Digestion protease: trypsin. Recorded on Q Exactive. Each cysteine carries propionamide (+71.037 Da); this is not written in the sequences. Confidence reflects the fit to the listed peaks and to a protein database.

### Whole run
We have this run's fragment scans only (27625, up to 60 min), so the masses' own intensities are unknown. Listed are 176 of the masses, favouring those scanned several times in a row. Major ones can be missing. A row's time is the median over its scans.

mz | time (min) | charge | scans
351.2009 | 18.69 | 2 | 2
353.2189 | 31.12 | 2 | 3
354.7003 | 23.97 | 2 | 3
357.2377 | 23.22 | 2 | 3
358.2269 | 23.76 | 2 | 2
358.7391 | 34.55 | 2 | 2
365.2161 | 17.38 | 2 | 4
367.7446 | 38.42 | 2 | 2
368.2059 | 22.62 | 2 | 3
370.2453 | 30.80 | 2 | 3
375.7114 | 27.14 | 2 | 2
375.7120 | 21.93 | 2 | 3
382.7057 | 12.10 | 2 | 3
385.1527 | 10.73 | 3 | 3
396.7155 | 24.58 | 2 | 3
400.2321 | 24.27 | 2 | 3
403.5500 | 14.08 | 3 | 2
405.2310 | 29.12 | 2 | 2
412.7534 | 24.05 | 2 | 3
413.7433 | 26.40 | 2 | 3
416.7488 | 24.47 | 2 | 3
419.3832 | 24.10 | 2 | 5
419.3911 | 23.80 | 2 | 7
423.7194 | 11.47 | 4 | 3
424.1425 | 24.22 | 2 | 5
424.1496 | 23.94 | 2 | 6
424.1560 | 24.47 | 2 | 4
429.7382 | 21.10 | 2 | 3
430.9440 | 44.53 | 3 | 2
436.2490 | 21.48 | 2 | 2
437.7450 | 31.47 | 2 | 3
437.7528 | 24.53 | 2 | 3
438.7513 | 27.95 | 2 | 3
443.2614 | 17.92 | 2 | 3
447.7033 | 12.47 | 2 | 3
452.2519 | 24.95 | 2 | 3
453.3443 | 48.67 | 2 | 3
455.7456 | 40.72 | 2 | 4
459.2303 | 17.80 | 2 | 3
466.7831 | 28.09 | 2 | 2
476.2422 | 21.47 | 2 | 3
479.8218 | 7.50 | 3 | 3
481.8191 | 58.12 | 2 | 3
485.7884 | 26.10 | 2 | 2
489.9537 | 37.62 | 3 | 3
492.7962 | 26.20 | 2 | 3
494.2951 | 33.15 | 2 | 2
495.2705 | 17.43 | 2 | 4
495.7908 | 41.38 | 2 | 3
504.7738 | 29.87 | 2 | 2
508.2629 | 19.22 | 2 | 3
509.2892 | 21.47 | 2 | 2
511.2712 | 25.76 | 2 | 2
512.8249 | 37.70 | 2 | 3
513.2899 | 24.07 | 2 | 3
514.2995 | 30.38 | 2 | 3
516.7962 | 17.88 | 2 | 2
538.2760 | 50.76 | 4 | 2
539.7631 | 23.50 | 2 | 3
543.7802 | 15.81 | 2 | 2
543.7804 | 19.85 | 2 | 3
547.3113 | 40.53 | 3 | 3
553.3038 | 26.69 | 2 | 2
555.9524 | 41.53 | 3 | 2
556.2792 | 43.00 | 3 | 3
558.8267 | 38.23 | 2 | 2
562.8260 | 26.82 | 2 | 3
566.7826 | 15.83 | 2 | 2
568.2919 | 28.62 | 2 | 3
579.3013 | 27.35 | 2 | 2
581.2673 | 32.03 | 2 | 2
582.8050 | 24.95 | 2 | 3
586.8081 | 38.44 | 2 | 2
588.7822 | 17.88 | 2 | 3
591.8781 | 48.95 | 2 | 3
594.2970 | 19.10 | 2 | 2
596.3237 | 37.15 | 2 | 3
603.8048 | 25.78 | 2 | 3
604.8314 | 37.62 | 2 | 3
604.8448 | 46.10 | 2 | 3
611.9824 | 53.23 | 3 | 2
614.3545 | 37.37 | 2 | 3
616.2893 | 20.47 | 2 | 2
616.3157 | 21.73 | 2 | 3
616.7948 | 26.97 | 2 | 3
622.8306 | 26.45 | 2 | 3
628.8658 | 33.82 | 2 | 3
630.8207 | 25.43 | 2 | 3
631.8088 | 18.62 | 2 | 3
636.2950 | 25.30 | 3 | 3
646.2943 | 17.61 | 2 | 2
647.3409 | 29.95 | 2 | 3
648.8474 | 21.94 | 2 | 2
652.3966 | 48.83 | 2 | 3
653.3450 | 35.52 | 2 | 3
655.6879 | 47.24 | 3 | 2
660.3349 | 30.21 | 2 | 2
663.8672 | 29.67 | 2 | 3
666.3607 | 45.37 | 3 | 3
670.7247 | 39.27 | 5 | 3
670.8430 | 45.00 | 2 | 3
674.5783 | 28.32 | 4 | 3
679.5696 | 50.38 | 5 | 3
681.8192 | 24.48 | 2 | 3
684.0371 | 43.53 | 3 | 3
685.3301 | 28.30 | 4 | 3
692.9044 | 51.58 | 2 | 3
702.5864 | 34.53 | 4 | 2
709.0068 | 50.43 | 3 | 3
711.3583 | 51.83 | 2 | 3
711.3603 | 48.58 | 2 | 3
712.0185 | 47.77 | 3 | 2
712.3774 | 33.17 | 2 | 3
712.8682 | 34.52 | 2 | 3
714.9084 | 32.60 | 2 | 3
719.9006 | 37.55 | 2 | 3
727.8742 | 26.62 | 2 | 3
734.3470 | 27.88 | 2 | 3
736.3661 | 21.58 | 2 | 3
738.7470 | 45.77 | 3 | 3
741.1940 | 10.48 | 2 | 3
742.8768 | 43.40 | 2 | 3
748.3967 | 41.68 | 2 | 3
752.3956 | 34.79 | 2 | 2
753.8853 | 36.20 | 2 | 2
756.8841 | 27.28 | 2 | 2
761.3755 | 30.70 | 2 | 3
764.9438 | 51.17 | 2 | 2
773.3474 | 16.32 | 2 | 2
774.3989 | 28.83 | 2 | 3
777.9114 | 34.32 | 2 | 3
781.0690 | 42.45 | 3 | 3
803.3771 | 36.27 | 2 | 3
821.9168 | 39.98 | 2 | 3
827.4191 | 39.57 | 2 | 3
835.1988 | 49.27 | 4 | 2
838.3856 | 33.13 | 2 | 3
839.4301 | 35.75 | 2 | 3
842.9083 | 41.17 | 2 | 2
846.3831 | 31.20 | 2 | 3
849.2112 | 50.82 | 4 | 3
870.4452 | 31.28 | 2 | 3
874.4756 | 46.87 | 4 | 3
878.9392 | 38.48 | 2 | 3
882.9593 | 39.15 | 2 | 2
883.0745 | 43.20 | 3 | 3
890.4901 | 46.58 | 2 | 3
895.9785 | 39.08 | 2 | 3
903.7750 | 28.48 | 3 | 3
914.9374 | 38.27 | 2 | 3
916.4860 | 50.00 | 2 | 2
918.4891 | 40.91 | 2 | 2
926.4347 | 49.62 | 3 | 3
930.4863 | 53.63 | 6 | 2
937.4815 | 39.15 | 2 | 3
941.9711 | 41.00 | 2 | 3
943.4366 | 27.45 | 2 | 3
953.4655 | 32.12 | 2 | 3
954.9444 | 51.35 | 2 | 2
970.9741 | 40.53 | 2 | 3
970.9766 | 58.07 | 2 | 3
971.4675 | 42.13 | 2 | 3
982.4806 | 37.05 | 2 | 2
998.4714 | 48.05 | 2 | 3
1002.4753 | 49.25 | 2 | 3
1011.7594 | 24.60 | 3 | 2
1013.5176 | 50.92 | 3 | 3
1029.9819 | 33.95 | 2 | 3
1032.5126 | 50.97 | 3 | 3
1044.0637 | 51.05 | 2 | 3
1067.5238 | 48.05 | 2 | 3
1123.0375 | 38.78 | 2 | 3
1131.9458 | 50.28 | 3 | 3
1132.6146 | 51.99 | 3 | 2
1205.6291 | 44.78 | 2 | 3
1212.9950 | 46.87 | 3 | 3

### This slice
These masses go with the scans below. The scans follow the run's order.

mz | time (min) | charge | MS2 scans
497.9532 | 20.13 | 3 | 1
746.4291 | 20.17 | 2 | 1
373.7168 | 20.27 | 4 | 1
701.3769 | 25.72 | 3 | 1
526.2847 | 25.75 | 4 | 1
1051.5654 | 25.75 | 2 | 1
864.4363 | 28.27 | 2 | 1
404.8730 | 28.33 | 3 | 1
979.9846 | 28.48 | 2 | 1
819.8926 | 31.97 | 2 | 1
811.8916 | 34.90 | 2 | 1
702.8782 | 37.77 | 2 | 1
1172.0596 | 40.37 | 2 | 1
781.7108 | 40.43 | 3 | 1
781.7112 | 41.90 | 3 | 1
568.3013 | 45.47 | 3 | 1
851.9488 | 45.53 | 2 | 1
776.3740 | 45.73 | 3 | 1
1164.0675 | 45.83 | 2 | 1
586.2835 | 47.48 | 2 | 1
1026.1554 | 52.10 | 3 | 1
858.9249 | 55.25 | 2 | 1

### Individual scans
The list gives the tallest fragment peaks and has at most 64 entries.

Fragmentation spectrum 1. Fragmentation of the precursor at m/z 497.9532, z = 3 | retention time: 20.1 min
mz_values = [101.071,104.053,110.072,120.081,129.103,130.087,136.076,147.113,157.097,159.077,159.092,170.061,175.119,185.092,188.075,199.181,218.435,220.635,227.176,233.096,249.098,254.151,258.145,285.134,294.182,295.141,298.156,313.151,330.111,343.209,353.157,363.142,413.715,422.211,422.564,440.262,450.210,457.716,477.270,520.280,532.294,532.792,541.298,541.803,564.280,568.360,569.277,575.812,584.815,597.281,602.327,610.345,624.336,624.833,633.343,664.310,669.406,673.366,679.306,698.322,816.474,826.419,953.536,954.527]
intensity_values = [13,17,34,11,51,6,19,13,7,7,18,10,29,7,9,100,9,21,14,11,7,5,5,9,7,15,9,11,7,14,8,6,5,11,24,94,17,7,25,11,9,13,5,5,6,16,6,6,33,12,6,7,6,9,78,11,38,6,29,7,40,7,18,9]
Peak assignments:
y1 175.119
y3 343.209
y4 440.262
y4^2 220.635
y5 568.360
y6 669.406
y7 816.474
y8 953.536
y8^2 477.270
y9^2 541.298
y10^2 584.815
y11^2 633.343
y11^3 422.564
b2 227.176
y9-H2O^2 532.294
y9-NH3^2 532.792
y10-H2O^2 575.812
y11-H2O^2 624.336
y11-NH3^2 624.833
a2 199.181
internal PS-CO 157.097
internal PS 185.092
internal HF 285.134
internal PSQ-H2O 295.141
internal PSQ 313.151
internal SQH 353.157
internal PSQH 450.210
internal PSQHF 597.281
internal PSQHFT 698.322
imm(Q) 101.071
imm(H) 110.072
imm(F) 120.081
y9^2 iso1 541.803
What it could be:
* LIPSQHFTKPPAR 99%

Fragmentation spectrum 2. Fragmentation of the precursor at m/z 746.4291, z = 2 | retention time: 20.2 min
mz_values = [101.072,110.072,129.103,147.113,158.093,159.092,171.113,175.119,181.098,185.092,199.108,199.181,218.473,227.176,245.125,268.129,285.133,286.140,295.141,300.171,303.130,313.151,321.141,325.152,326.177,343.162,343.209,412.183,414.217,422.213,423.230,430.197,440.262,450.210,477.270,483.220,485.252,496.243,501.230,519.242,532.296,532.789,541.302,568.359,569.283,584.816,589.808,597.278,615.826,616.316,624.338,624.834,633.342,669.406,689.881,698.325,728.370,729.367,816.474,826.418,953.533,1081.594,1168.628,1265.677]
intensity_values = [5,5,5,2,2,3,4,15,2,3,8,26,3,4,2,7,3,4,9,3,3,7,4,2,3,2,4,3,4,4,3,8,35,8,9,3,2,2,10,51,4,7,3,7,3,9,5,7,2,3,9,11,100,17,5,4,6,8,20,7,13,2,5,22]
Same neutral mass as scan 1, in a different charge state and at about the same time. Shared peaks include scan 1's y5, y6, y7, y8, y8^2, y9^2, y10^2 and y11^2.
Peak assignments:
y1 175.119
y3 343.209
y4 440.262
y5 568.359
y6 669.406
y7 816.474
y8 953.533
y8^2 477.270
y9 1081.594
y9^2 541.302
y10 1168.628
y10^2 584.816
y11 1265.677
y11^2 633.342
y12^2 689.881
b2 227.176
y1-NH3 158.093
y9-H2O^2 532.296
y9-NH3^2 532.789
y11-H2O^2 624.338
y11-NH3^2 624.834
a2 199.181
internal PS 185.092
internal HF 285.133
internal PSQ-H2O 295.141
internal PSQ 313.151
internal PSQH 450.210
internal PSQHF 597.278
internal PSQHFT 698.325
imm(Q) 101.072
imm(H) 110.072
What it could be:
* LIPSQHFTKPPAR 99%

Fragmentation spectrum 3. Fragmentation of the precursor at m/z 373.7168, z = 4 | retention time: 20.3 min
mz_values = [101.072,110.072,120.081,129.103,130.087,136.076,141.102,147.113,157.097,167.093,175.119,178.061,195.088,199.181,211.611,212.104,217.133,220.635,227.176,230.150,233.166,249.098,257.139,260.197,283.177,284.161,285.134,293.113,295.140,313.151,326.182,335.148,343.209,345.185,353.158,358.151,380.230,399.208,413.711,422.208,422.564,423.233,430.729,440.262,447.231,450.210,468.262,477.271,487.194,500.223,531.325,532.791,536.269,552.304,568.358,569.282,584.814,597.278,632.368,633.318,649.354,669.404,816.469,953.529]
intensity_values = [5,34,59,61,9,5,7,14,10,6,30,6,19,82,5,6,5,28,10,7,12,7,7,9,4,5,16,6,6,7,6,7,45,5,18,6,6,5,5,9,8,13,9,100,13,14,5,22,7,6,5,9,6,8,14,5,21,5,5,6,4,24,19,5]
Same neutral mass as scan 1, in a different charge state and at about the same time. The peaks in common include that scan's y4^2, y5, y6, y7, y8, y8^2, y10^2 and y11^3.
Peak assignments:
y1 175.119
y3 343.209
y4 440.262
y4^2 220.635
y5 568.358
y6 669.404
y7 816.469
y8 953.529
y8^2 477.271
y10^2 584.814
y11^3 422.564
b2 227.176
y3-NH3 326.182
y4-NH3 423.233
y8-H2O^2 468.262
y9-NH3^2 532.791
a2 199.181
internal TK 230.150
internal HF-CO 257.139
internal HF 285.134
internal PSQ-H2O 295.140
internal PSQ 313.151
internal SQH-H2O 335.148
internal SQH 353.158
internal PSQH 450.210
internal SQHF 500.223
internal PSQHF 597.278
imm(Q) 101.072
imm(H) 110.072
imm(F) 120.081
What it could be:
* LIPSQHFTKPPAR 99%

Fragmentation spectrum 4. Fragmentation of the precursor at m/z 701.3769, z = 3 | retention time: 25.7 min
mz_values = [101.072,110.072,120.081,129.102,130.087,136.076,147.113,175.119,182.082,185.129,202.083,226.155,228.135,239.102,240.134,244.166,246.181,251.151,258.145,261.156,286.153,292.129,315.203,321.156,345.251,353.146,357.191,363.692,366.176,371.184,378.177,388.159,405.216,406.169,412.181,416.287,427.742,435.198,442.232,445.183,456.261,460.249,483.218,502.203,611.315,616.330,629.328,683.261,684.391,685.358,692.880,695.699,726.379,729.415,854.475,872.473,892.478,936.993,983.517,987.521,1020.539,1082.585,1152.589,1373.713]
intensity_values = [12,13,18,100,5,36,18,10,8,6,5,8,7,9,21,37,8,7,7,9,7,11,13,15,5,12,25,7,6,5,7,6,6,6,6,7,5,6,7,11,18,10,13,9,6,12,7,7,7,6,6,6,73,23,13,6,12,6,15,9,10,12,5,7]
Peak assignments:
y1 147.113
y2 244.166
y3 315.203
y7 629.328
y8 726.379
y8^2 363.692
y9 854.475
y9^2 427.742
y10 983.517
y11 1082.585
y13 1373.713
y17^2 872.473
y18^2 936.993
y19^2 987.521
b6 616.330
b7 729.415
b8 892.478
b9 1020.539
y1-H2O 129.102
y1-NH3 130.087
y2-H2O 226.155
y7-H2O 611.315
precursor-NH3^3 695.699
internal QV 228.135
internal EK-H2O 240.134
internal EK 258.145
internal YQ 292.129
internal LYQ 405.216
internal PGAGE 412.181
internal PGAGEA 483.218
imm(Q) 101.072
imm(Y) 136.076
What it could be:
* KTESGLLYQVEKPGAGEAPK 99%

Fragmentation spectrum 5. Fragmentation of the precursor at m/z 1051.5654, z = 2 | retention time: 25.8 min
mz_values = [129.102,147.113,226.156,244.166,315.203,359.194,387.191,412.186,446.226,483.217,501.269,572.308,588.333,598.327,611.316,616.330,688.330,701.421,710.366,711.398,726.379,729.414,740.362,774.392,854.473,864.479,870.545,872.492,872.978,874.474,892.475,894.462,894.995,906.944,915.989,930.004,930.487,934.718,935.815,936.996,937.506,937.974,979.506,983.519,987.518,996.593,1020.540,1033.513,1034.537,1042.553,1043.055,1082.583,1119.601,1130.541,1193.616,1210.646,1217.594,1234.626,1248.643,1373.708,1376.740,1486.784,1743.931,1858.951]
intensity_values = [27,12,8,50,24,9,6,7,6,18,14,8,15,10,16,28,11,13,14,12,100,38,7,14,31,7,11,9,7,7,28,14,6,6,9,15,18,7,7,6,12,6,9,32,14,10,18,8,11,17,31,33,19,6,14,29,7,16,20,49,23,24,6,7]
The same neutral mass as scan 4, in a different charge state and at about the same time. Shared peaks include that scan's y3, y8, y9, y10, y11, y13, y18^2 and y19^2.
Peak assignments:
y1 147.113
y2 244.166
y3 315.203
y5 501.269
y6 572.308
y8 726.379
y9 854.473
y10 983.519
y11 1082.583
y12 1210.646
y13 1373.708
y14 1486.784
y17 1743.931
y18^2 936.996
y19^2 987.518
b3 359.194
b4 446.226
b6 616.330
b7 729.414
b8 892.475
b9 1020.540
b10 1119.601
b11 1248.643
b12 1376.740
b17^2 894.462
b18 1858.951
y1-H2O 129.102
y2-H2O 226.156
y7-H2O 611.316
y12-NH3 1193.616
b6-H2O 598.327
b7-H2O 711.398
b8-H2O 874.474
a6 588.333
a7 701.421
a8 864.479
precursor-H2O^2 1042.553
precursor-NH3^2 1043.055
internal ESGL 387.191
internal PGAGE 412.186
internal PGAGEA 483.217
What it could be:
* KTESGLLYQVEKPGAGEAPK 99%

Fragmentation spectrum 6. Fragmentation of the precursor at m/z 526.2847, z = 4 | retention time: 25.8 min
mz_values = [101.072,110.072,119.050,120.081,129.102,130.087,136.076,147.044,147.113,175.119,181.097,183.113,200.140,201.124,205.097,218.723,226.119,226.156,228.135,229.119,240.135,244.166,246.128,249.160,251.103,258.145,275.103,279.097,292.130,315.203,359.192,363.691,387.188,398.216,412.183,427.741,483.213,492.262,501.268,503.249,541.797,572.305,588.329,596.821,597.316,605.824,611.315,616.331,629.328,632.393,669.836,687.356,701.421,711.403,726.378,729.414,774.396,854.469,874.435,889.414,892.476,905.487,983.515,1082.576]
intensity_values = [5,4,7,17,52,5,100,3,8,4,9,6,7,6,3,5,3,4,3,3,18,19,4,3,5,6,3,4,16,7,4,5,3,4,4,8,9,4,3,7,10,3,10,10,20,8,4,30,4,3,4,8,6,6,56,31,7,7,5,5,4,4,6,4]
Same neutral mass as scan 4, at another charge and at about the same time. Shared peaks include that scan's y3, y7, y8, y8^2, y9, y9^2, y10 and y11.
Peak assignments:
y1 147.113
y2 244.166
y3 315.203
y5 501.268
y6 572.305
y7 629.328
y8 726.378
y8^2 363.691
y9 854.469
y9^2 427.741
y10 983.515
y10^2 492.262
y11 1082.576
y11^2 541.797
y12^2 605.824
y13^2 687.356
b3 359.192
b5 503.249
b6 616.331
b7 729.414
b8 892.476
y1-H2O 129.102
y1-NH3 130.087
y2-H2O 226.156
y7-H2O 611.315
y12-H2O^2 596.821
y12-NH3^2 597.316
b7-H2O 711.403
a7 701.421
internal QV-CO 200.140
internal VE-CO 201.124
internal PGA 226.119
internal QV 228.135
internal VE 229.119
internal EK-H2O 240.135
internal EK 258.145
internal YQ 292.130
internal ESGL 387.188
internal PGAGE 412.183
imm(Q) 101.072
imm(Y) 136.076
What it could be:
* KTESGLLYQVEKPGAGEAPK 98%

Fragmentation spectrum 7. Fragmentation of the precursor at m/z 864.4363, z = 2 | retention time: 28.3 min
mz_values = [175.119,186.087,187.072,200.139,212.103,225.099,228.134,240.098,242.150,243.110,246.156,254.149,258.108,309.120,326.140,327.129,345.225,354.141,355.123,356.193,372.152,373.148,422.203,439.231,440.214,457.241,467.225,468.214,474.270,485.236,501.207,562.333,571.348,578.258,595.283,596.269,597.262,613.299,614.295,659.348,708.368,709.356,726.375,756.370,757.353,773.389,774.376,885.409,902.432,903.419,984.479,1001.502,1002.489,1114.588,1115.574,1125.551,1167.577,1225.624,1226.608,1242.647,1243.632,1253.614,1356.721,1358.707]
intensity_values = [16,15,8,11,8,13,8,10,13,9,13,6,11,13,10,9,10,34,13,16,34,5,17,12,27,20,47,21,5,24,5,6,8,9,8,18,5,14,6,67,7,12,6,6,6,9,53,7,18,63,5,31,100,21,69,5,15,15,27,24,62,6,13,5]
Peak assignments:
y1 175.119
y2 246.156
y3 345.225
y4 474.270
y6 659.348
y7 774.376
y8 903.419
y9 1002.489
y10 1115.574
y11 1243.632
y12 1356.721
b2 187.072
b3 258.108
b4 372.152
b5 485.236
b6 613.299
b7 726.375
y4-NH3 457.241
y7-H2O 756.370
y7-NH3 757.353
y8-H2O 885.409
y9-H2O 984.479
y11-H2O 1225.624
y11-NH3 1226.608
b3-H2O 240.098
b4-H2O 354.141
b4-NH3 355.123
b5-H2O 467.225
b5-NH3 468.214
b6-H2O 595.283
b6-NH3 596.269
b7-H2O 708.368
b7-NH3 709.356
internal AN 186.087
internal NI-CO 200.139
internal NI 228.134
internal IQ 242.150
internal GAN 243.110
internal NIQ 356.193
What it could be:
* EGANIQIVEN[Deamidated]GQEVAR 99%

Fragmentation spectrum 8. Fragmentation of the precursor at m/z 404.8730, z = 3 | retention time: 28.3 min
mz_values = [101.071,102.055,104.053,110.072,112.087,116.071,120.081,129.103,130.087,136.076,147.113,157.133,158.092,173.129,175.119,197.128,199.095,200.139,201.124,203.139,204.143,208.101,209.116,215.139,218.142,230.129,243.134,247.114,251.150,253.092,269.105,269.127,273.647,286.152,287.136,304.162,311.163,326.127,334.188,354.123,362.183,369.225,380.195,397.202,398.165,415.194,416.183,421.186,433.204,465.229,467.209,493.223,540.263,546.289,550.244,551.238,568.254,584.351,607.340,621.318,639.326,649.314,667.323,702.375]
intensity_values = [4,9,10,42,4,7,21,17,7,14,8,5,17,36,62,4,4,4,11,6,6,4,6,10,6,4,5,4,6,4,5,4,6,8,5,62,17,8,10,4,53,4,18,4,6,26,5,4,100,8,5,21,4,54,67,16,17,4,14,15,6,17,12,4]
Peak assignments:
y1 175.119
y2 304.162
y3 433.204
y4 546.289
y4^2 273.647
y6 702.375
b2 243.134
b3 380.195
b5 568.254
b6 667.323
y1-NH3 158.092
y2-H2O 286.152
y2-NH3 287.136
y3-H2O 415.194
y3-H2O^2 208.101
b3-H2O 362.183
b4-H2O 493.223
b4-H2O^2 247.114
b5-H2O 550.244
b6-H2O 649.314
a1 102.055
a2 215.139
a5 540.263
a6 639.326
internal LH 251.150
internal HM 269.105
internal HMG 326.127
imm(M) 104.053
imm(H) 110.072
imm(R-NH3) 112.087
What it could be:
* ELHMGVLEER 99%

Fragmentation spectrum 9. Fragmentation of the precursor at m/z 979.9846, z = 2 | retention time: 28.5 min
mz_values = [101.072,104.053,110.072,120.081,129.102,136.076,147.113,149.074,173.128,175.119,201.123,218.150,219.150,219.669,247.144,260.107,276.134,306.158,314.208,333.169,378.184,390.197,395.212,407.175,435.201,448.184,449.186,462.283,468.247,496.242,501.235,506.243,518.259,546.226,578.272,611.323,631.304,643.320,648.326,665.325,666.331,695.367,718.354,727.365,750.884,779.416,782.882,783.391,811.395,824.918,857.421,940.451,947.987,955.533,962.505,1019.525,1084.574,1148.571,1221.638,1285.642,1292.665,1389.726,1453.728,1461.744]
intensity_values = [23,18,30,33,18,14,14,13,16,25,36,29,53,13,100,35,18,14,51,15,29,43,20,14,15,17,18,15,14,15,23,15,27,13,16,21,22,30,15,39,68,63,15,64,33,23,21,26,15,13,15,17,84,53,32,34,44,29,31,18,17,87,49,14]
Peak assignments:
y1 175.119
y6 578.272
y10 962.505
y11 1019.525
y12 1148.571
y13 1285.642
y13^2 643.320
y15 1453.728
y15^2 727.365
b2 247.144
b3 378.184
b4 506.243
b7 811.395
b8 940.451
y11-CH4SO 955.533
y12-CH4SO 1084.574
y13-CH4SO 1221.638
y13-CH4SO^2 611.323
y14-CH4SO 1292.665
y15-CH4SO 1389.726
y15-CH4SO^2 695.367
y16-NH3^2 782.882
b14-NH3^2 718.354
a2 219.150
precursor-CH4SO^2 947.987
internal PAH 306.158
internal FMQ 407.175
internal PAHE 435.201
imm(Q) 101.072
imm(M) 104.053
imm(H) 110.072
imm(F) 120.081
y16-NH3^2 iso1 783.391
What it could be:
* VFMQPAHEGTGIIAGGAM[Oxidation]R 99%

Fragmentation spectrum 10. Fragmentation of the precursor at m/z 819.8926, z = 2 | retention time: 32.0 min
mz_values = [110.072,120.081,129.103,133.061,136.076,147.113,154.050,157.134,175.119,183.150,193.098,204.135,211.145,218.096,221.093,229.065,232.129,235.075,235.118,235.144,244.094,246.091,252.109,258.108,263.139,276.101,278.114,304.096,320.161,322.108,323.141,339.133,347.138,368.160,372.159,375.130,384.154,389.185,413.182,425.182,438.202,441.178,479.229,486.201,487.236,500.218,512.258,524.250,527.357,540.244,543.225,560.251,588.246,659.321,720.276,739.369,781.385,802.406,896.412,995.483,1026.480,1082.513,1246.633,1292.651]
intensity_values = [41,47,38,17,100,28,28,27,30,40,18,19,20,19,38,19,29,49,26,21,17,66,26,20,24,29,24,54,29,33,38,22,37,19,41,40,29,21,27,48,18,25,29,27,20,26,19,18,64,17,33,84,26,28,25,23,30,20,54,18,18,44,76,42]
Peak assignments:
y1 147.113
y2 204.135
y5 527.357
y12 1246.633
b2 235.075
b3 322.108
y1-H2O 129.103
b3-CH4SO 258.108
b3-H2O 304.096
b4-H2O 375.130
imm(Y) 136.076
What it could be:
* SM[Oxidation]SAPGTAYDDPLLGK 90%

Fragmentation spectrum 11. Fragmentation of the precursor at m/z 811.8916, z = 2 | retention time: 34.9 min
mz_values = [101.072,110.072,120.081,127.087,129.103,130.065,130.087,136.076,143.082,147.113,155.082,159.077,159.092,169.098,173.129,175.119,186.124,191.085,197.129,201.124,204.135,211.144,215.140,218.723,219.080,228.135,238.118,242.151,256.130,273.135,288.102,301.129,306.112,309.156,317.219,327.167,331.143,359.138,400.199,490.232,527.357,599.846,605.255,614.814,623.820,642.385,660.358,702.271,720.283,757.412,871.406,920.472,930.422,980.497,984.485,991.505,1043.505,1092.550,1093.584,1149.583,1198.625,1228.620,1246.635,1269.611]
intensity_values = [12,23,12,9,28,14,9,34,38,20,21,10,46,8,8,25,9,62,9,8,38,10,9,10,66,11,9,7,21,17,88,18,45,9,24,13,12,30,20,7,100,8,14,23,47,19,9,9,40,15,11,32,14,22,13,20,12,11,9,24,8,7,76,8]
Relative to scan 10, this peptide measures about 16.00 Da lighter. Recurring here: scan 10's y1, y2, y5 and y12. Moved by the same mass: scan 10's b2 to 219.080, b3 to 306.112.
Peak assignments:
y1 147.113
y2 204.135
y3 317.219
y5 527.357
y6 642.385
y7 757.412
y8 920.472
y9 991.505
y10 1092.550
y11 1149.583
y12 1246.635
y12^2 623.820
b2 219.080
b3 306.112
y1-H2O 129.103
y1-NH3 130.087
y2-H2O 186.124
y12-H2O 1228.620
y12-H2O^2 614.814
b3-H2O 288.102
b4-H2O 359.138
a2 191.085
internal PG-CO 127.087
internal PG 155.082
internal SA 159.077
internal AP 169.098
internal PL 211.144
internal SAP-H2O 238.118
internal SAP 256.130
internal APGT 327.167
internal PGTAY 490.232
internal PGTAYD 605.255
imm(Y) 136.076
What it could be:
* SMSAPGTAYDDPLLGK 99%

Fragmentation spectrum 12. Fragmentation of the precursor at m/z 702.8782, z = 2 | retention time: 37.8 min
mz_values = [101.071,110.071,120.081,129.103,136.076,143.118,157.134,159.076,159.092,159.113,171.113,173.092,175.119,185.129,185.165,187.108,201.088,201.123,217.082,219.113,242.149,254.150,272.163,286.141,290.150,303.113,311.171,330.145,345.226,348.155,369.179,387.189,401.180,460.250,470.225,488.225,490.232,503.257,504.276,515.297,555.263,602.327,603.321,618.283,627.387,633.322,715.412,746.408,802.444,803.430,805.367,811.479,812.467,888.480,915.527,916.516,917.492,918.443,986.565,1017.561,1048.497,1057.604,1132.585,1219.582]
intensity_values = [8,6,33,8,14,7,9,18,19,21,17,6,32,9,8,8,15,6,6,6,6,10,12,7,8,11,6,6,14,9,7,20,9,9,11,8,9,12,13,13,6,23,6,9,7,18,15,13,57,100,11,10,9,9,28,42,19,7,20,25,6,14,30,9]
Peak assignments:
y1 175.119
y5 515.297
y6 602.327
y7 715.412
y8 802.444
y9 915.527
y10 986.565
y11 1057.604
b2 201.088
b3 348.155
b5 490.232
b6 603.321
b8 803.430
b3-H2O 330.145
b4-H2O 401.180
a2 173.092
internal AI-CO 157.134
internal VS-CO 159.113
internal AI 185.129
internal VS 187.108
internal IS 201.123
internal AF 219.113
internal GPV 254.150
internal AIS 272.163
internal AFA 290.150
imm(F) 120.081
What it could be:
* EAFAAISISGPVSR 99%

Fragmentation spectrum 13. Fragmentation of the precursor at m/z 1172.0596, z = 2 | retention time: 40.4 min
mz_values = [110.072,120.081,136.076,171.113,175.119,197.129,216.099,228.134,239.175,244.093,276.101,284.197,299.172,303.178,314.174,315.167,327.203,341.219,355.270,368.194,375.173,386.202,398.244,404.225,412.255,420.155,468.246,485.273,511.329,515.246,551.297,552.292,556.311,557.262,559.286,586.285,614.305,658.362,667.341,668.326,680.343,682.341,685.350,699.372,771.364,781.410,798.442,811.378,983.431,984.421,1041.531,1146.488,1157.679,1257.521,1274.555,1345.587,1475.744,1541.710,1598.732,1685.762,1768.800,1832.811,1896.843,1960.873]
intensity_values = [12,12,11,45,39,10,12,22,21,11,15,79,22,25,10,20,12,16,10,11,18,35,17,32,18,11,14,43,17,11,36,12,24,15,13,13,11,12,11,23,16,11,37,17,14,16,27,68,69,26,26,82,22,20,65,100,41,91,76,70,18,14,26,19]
Peak assignments:
y1 175.119
y3 303.178
y4 404.225
y5 551.297
y6 680.343
y7 811.378
y9 983.431
y10 1146.488
y11 1274.555
y12 1345.587
y14 1541.710
y14^2 771.364
y15 1598.732
y16 1685.762
y17 1832.811
y19 1960.873
b2 171.113
b3 284.197
b6 511.329
b7 658.362
y11-NH3 1257.521
y17-CH4SO 1768.800
internal PV 197.129
internal VGA 228.134
internal GAM[Oxidation] 276.101
internal VAQ 299.172
internal AIVG 341.219
internal VGAM[Oxidation] 375.173
internal PVAQY 559.286
imm(F) 120.081
imm(Y) 136.076
What it could be:
* VAIVGAM[Oxidation]SGPVAQYGDMEFTGAR 99%

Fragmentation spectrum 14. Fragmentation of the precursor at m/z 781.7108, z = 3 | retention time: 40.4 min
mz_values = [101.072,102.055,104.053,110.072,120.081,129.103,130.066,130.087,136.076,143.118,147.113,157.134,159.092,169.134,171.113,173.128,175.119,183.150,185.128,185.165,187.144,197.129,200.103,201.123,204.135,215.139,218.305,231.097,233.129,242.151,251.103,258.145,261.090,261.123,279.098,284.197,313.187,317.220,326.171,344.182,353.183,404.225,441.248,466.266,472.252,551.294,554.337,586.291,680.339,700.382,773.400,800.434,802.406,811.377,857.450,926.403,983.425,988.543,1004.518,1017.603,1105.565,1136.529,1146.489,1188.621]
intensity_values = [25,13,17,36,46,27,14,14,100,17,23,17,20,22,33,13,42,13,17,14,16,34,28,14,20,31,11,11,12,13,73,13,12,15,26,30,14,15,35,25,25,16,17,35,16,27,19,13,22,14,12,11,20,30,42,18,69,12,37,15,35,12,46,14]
The same neutral mass as scan 13, in a different charge state and at about the same time. Recurring here: that scan's b3, y1, y4, y5, y6, y7, y9 and y10.
Peak assignments:
y1 175.119
y4 404.225
y5 551.294
y6 680.339
y7 811.377
y8 926.403
y9 983.425
y10 1146.489
b2 171.113
b3 284.197
b9 802.406
a2 143.118
imm(Q) 101.072
imm(E) 102.055
imm(M) 104.053
imm(F) 120.081
imm(Y) 136.076
What it could be:
* VAIVGAM[Oxidation]SGPVAQYGDMEFTGAR 99%

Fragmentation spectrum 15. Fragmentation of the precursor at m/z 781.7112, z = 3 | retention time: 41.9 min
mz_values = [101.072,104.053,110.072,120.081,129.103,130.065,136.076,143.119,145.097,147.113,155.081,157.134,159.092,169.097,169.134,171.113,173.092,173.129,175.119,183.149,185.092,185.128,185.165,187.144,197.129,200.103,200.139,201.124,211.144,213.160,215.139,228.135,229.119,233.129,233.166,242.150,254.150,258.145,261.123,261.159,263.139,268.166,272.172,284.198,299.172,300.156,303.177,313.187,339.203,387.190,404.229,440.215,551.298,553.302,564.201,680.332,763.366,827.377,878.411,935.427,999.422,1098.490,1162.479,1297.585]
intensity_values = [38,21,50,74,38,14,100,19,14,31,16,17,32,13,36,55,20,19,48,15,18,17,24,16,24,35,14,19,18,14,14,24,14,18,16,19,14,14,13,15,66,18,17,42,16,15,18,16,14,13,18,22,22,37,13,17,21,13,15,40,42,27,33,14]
The same precursor as scan 14. A modification may sit on another residue here, which would move the fragments between the two sites. The peaks in common include scan 14's b2, b3, y1, y4, y5 and y6.
Peak assignments:
y1 175.119
y3 303.177
y4 404.229
y5 551.298
y6 680.332
y7 827.377
y9 999.422
y10 1162.479
b2 171.113
b3 284.198
y9-CH4SO 935.427
y10-CH4SO 1098.490
y12-CH4SO 1297.585
a2 143.119
internal VGA 228.135
internal GPV 254.150
internal PVA 268.166
internal VAQ 299.172
imm(Q) 101.072
imm(M) 104.053
imm(F) 120.081
imm(Y) 136.076
What it could be:
* VAIVGAMSGPVAQYGDM[Oxidation]EFTGAR 90%

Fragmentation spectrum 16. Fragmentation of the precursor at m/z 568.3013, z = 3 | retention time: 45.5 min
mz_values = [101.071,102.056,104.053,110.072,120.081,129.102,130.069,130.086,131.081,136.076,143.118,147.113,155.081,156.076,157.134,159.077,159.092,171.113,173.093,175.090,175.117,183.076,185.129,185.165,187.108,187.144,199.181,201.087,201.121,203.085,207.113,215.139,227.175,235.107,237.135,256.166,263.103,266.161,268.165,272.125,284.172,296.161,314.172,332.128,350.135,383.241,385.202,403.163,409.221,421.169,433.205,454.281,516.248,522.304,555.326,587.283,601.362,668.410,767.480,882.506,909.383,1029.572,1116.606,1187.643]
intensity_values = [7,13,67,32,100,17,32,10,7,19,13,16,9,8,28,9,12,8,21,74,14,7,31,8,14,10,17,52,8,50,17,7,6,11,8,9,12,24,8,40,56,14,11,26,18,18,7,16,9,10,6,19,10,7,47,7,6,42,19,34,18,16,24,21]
Peak assignments:
y1 147.113
y2 284.172
y3 383.241
y4 454.281
y5 555.326
y6 668.410
y7 767.480
y8 882.506
y9 1029.572
y10 1116.606
y11 1187.643
b2 203.085
b3 332.128
b4 403.163
b5 516.248
b6 587.283
y1-H2O 129.102
y1-NH3 130.086
y2-H2O 266.161
a2 175.090
internal AS-CO 131.081
internal AV-CO 143.118
internal TA-H2O 155.081
internal AL-CO 157.134
internal AS 159.077
internal AV 171.113
internal TA 173.093
internal AE-H2O 183.076
internal AL 185.129
internal LT-CO 187.144
internal AE 201.087
internal SF-CO 207.113
internal LT 215.139
internal SF 235.107
internal VH 237.135
internal ALA 256.166
internal FD 263.103
internal AEA 272.125
internal EAL-H2O 296.161
internal EAL 314.172
internal SFD 350.135
internal TAVH 409.221
internal ASFD 421.169
imm(E) 102.056
imm(M) 104.053
imm(H) 110.072
imm(F) 120.081
What it could be:
* MAEALASFDVLTAVHK 99%

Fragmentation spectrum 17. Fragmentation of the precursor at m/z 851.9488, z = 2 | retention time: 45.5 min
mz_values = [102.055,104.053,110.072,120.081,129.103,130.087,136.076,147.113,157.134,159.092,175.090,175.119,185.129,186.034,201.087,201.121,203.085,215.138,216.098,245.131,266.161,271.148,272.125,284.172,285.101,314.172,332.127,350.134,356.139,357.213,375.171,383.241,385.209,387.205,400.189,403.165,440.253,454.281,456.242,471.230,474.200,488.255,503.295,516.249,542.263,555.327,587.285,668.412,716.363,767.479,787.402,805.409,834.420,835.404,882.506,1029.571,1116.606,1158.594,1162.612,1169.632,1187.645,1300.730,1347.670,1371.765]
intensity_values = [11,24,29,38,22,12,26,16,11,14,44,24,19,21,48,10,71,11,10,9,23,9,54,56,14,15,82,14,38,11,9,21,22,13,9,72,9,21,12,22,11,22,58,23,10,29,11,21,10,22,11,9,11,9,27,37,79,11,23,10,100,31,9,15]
The same neutral mass as scan 16, at another charge and at about the same time. Shared peaks include that scan's y4, y5, y6, y7, y8, y9, y10 and y11.
Peak assignments:
y1 147.113
y2 284.172
y3 383.241
y4 454.281
y5 555.327
y6 668.412
y7 767.479
y8 882.506
y9 1029.571
y10 1116.606
y11 1187.645
y12 1300.730
y13 1371.765
b2 203.085
b3 332.127
b4 403.165
b5 516.249
b6 587.285
y1-H2O 129.103
y1-NH3 130.087
y2-H2O 266.161
y11-H2O 1169.632
a2 175.090
a4 375.171
a5 488.255
internal AL-CO 157.134
internal AL 185.129
internal AE 201.087
internal LT 215.138
internal AEA 272.125
internal EAL 314.172
internal SFD 350.134
internal AEAL 385.209
imm(E) 102.055
imm(M) 104.053
imm(H) 110.072
imm(F) 120.081
What it could be:
* MAEALASFDVLTAVHK 99%

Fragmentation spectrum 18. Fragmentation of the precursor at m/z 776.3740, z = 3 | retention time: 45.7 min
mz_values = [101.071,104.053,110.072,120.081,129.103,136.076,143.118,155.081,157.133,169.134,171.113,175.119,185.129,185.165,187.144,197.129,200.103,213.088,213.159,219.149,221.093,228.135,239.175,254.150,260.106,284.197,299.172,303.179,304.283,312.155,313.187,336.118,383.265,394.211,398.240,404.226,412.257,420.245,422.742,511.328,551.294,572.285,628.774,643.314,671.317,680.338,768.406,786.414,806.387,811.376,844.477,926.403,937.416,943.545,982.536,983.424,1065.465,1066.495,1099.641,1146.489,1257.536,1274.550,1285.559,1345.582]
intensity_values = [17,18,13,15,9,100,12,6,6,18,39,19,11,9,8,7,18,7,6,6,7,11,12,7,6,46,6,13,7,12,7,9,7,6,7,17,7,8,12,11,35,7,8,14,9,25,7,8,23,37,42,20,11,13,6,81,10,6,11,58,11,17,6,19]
Against scan 13, the neutral mass is about 16.00 Da lighter. The peaks in common include scan 13's y4, y5, y6, y7, y9, y10, y11 and y12.
Peak assignments:
y1 175.119
y3 303.179
y4 404.226
y5 551.294
y6 680.338
y7 811.376
y8 926.403
y9 983.424
y10 1146.489
y11 1274.550
y12 1345.582
b2 171.113
b3 284.197
b4 383.265
b6 511.328
b9 786.414
b11 982.536
y11-H2O^2 628.774
b9-H2O 768.406
a2 143.118
internal GP 155.081
internal AI-CO 157.133
internal PV-CO 169.134
internal AI 185.129
internal IV-CO 185.165
internal PV 197.129
internal AQ 200.103
internal IV 213.159
internal YG 221.093
internal VGA 228.135
internal GPV 254.150
internal GAM 260.106
internal VAQ 299.172
internal YGD 336.118
imm(Q) 101.071
imm(M) 104.053
imm(F) 120.081
imm(Y) 136.076
What it could be:
* VAIVGAMSGPVAQYGDMEFTGAR 90%

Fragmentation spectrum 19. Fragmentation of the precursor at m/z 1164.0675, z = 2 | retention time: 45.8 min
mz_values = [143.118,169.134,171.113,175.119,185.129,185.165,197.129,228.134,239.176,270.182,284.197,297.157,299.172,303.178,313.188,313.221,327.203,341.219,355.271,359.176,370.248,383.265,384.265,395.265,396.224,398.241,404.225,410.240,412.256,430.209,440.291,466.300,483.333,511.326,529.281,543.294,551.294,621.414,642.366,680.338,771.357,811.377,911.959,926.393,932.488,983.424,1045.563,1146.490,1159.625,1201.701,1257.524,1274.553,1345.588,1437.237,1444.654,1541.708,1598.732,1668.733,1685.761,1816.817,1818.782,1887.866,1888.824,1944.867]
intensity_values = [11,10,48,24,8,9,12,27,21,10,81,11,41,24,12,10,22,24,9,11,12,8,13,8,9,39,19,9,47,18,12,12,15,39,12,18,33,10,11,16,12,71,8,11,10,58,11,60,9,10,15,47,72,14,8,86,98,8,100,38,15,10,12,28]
The same neutral mass as scan 18, at another charge and at about the same time. Shared peaks include scan 18's y4, y5, y6, y7, y9, y10, y11 and y12.
Peak assignments:
y1 175.119
y3 303.178
y4 404.225
y5 551.294
y6 680.338
y7 811.377
y9 983.424
y10 1146.490
y11 1274.553
y12 1345.588
y13 1444.654
y14 1541.708
y14^2 771.357
y15 1598.732
y16 1685.761
y17 1816.817
y19 1944.867
b2 171.113
b3 284.197
b4 383.265
b5 440.291
b6 511.326
b7 642.366
y11-NH3 1257.524
y16-NH3 1668.733
a2 143.118
a4 355.271
a6 483.333
internal PV-CO 169.134
internal AI 185.129
internal PV 197.129
internal VGA 228.134
internal IVG 270.182
internal VAQ 299.172
internal AIVG 341.219
internal VGAM 359.176
internal PVAQ 396.224
What it could be:
* VAIVGAMSGPVAQYGDMEFTGAR 99%

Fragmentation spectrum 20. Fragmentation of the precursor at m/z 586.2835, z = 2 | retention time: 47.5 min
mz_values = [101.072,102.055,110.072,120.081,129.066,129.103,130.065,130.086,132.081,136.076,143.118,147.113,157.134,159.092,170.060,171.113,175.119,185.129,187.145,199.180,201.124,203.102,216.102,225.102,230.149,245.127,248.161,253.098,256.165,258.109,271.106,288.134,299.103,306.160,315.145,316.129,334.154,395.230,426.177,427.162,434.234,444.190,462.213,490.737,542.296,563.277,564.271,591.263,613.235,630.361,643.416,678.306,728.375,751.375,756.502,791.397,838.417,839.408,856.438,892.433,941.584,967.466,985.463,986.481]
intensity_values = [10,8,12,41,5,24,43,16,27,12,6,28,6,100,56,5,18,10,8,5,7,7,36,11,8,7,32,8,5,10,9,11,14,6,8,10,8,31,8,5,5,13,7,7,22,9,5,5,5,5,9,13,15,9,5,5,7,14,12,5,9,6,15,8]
Peak assignments:
y1 147.113
y2 248.161
y3 395.230
y4 542.296
y5 728.375
y6 856.438
b2 316.129
b3 444.190
y1-H2O 129.103
y1-NH3 130.086
y2-H2O 230.149
y6-H2O 838.417
y6-NH3 839.408
y7-H2O 967.466
b3-H2O 426.177
b3-NH3 427.162
b4-NH3 613.235
a2 288.134
internal EQ 258.109
internal WF-CO 306.160
internal QW 315.145
internal WF 334.154
internal QWF 462.213
imm(Q) 101.072
imm(E) 102.055
imm(F) 120.081
imm(W) 159.092
What it could be:
* WEQWFFTK 99%

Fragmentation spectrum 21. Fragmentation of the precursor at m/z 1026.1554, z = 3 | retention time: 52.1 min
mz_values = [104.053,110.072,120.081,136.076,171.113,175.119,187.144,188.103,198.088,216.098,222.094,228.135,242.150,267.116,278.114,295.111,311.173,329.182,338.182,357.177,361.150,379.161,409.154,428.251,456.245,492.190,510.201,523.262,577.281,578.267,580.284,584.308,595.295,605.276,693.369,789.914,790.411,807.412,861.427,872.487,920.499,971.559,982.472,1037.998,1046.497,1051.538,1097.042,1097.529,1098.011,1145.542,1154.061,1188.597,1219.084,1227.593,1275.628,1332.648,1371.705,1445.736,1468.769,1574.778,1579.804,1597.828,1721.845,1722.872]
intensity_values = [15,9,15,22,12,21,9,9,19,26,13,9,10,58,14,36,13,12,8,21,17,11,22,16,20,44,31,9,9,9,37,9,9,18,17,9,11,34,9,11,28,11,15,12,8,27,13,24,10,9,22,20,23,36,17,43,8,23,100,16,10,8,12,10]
Peak assignments:
y1 175.119
y2 338.182
y4 523.262
y5 580.284
y6 693.369
y7 807.412
y8 920.499
y9 1051.538
y10 1188.597
y11 1275.628
y12 1332.648
y13 1445.736
y14 1574.778
y15 1721.845
y15^2 861.427
y17^2 982.472
y18^2 1046.497
y19^2 1097.042
y20^2 1154.061
y21^2 1227.593
b2 295.111
b3 409.154
b4 510.201
y18-NH3^2 1037.998
y20-NH3^2 1145.542
y21-NH3^2 1219.084
b4-H2O 492.190
b5-H2O 605.276
a2 267.116
internal LG 171.113
internal NT-CO 188.103
internal NT-H2O 198.088
internal NT 216.098
internal LN 228.135
internal YN 278.114
internal NTI-H2O 311.173
internal NTI 329.182
internal YNT-H2O 361.150
internal YNT 379.161
imm(M) 104.053
imm(H) 110.072
imm(F) 120.081
imm(Y) 136.076
What it could be:
* MYNTIFNTQNQFELGSHMLNLGGQYR 99%

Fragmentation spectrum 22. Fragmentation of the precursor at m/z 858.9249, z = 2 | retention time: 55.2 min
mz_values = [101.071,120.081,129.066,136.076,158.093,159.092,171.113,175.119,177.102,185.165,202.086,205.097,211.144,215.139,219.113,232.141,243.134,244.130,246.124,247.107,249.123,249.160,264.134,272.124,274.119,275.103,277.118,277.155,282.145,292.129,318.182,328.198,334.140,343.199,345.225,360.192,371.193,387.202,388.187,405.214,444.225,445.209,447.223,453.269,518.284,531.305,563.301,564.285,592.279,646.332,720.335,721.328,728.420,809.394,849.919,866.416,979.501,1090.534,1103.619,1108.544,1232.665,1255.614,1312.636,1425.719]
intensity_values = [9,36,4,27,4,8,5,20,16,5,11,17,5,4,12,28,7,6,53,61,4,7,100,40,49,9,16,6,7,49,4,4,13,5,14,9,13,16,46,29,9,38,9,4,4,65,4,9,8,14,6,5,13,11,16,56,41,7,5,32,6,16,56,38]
Peak assignments:
y1 175.119
y2 232.141
y3 345.225
y4 531.305
y5 646.332
y6 809.394
y7 866.416
y8 979.501
y9 1108.544
y10 1255.614
y11 1312.636
y12 1425.719
b2 292.129
b3 405.214
y1-NH3 158.093
y3-NH3 328.198
y9-H2O 1090.534
b2-H2O 274.119
b2-NH3 275.103
b3-H2O 387.202
b3-NH3 388.187
b4-H2O 444.225
b4-NH3 445.209
b5-NH3 592.279
b6-H2O 720.335
a1 101.071
a2 264.134
precursor-H2O^2 849.919
internal LG 171.113
internal GF-CO 177.102
internal GF 205.097
internal EL-CO 215.139
internal EL 243.134
internal FE-CO 249.123
internal YL-CO 249.160
internal FE 277.118
internal YL 277.155
internal LGF 318.182
internal GFE 334.140
internal LGFE 447.223
imm(F) 120.081
imm(Y) 136.076
imm(W) 159.092
What it could be:
* QYLGFELGYDWLGR 99%

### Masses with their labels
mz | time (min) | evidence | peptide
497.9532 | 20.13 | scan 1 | LIPSQHFTKPPAR
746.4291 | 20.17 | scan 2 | LIPSQHFTKPPAR
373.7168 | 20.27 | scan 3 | LIPSQHFTKPPAR
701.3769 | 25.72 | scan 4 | KTESGLLYQVEKPGAGEAPK
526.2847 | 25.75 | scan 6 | KTESGLLYQVEKPGAGEAPK
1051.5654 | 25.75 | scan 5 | KTESGLLYQVEKPGAGEAPK
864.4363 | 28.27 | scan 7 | EGANIQIVEN[Deamidated]GQEVAR
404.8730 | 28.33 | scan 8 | ELHMGVLEER
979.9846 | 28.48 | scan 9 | VFMQPAHEGTGIIAGGAM[Oxidation]R
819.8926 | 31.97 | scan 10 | SM[Oxidation]SAPGTAYDDPLLGK
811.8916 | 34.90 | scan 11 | SMSAPGTAYDDPLLGK
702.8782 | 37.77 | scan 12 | EAFAAISISGPVSR
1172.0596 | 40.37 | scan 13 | VAIVGAM[Oxidation]SGPVAQYGDMEFTGAR
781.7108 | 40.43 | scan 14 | VAIVGAM[Oxidation]SGPVAQYGDMEFTGAR
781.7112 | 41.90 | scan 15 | VAIVGAMSGPVAQYGDM[Oxidation]EFTGAR
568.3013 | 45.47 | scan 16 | MAEALASFDVLTAVHK
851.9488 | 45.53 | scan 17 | MAEALASFDVLTAVHK
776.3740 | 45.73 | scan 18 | VAIVGAMSGPVAQYGDMEFTGAR
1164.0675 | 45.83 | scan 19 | VAIVGAMSGPVAQYGDMEFTGAR
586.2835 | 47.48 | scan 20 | WEQWFFTK
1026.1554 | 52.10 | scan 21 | MYNTIFNTQNQFELGSHMLNLGGQYR
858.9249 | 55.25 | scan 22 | QYLGFELGYDWLGR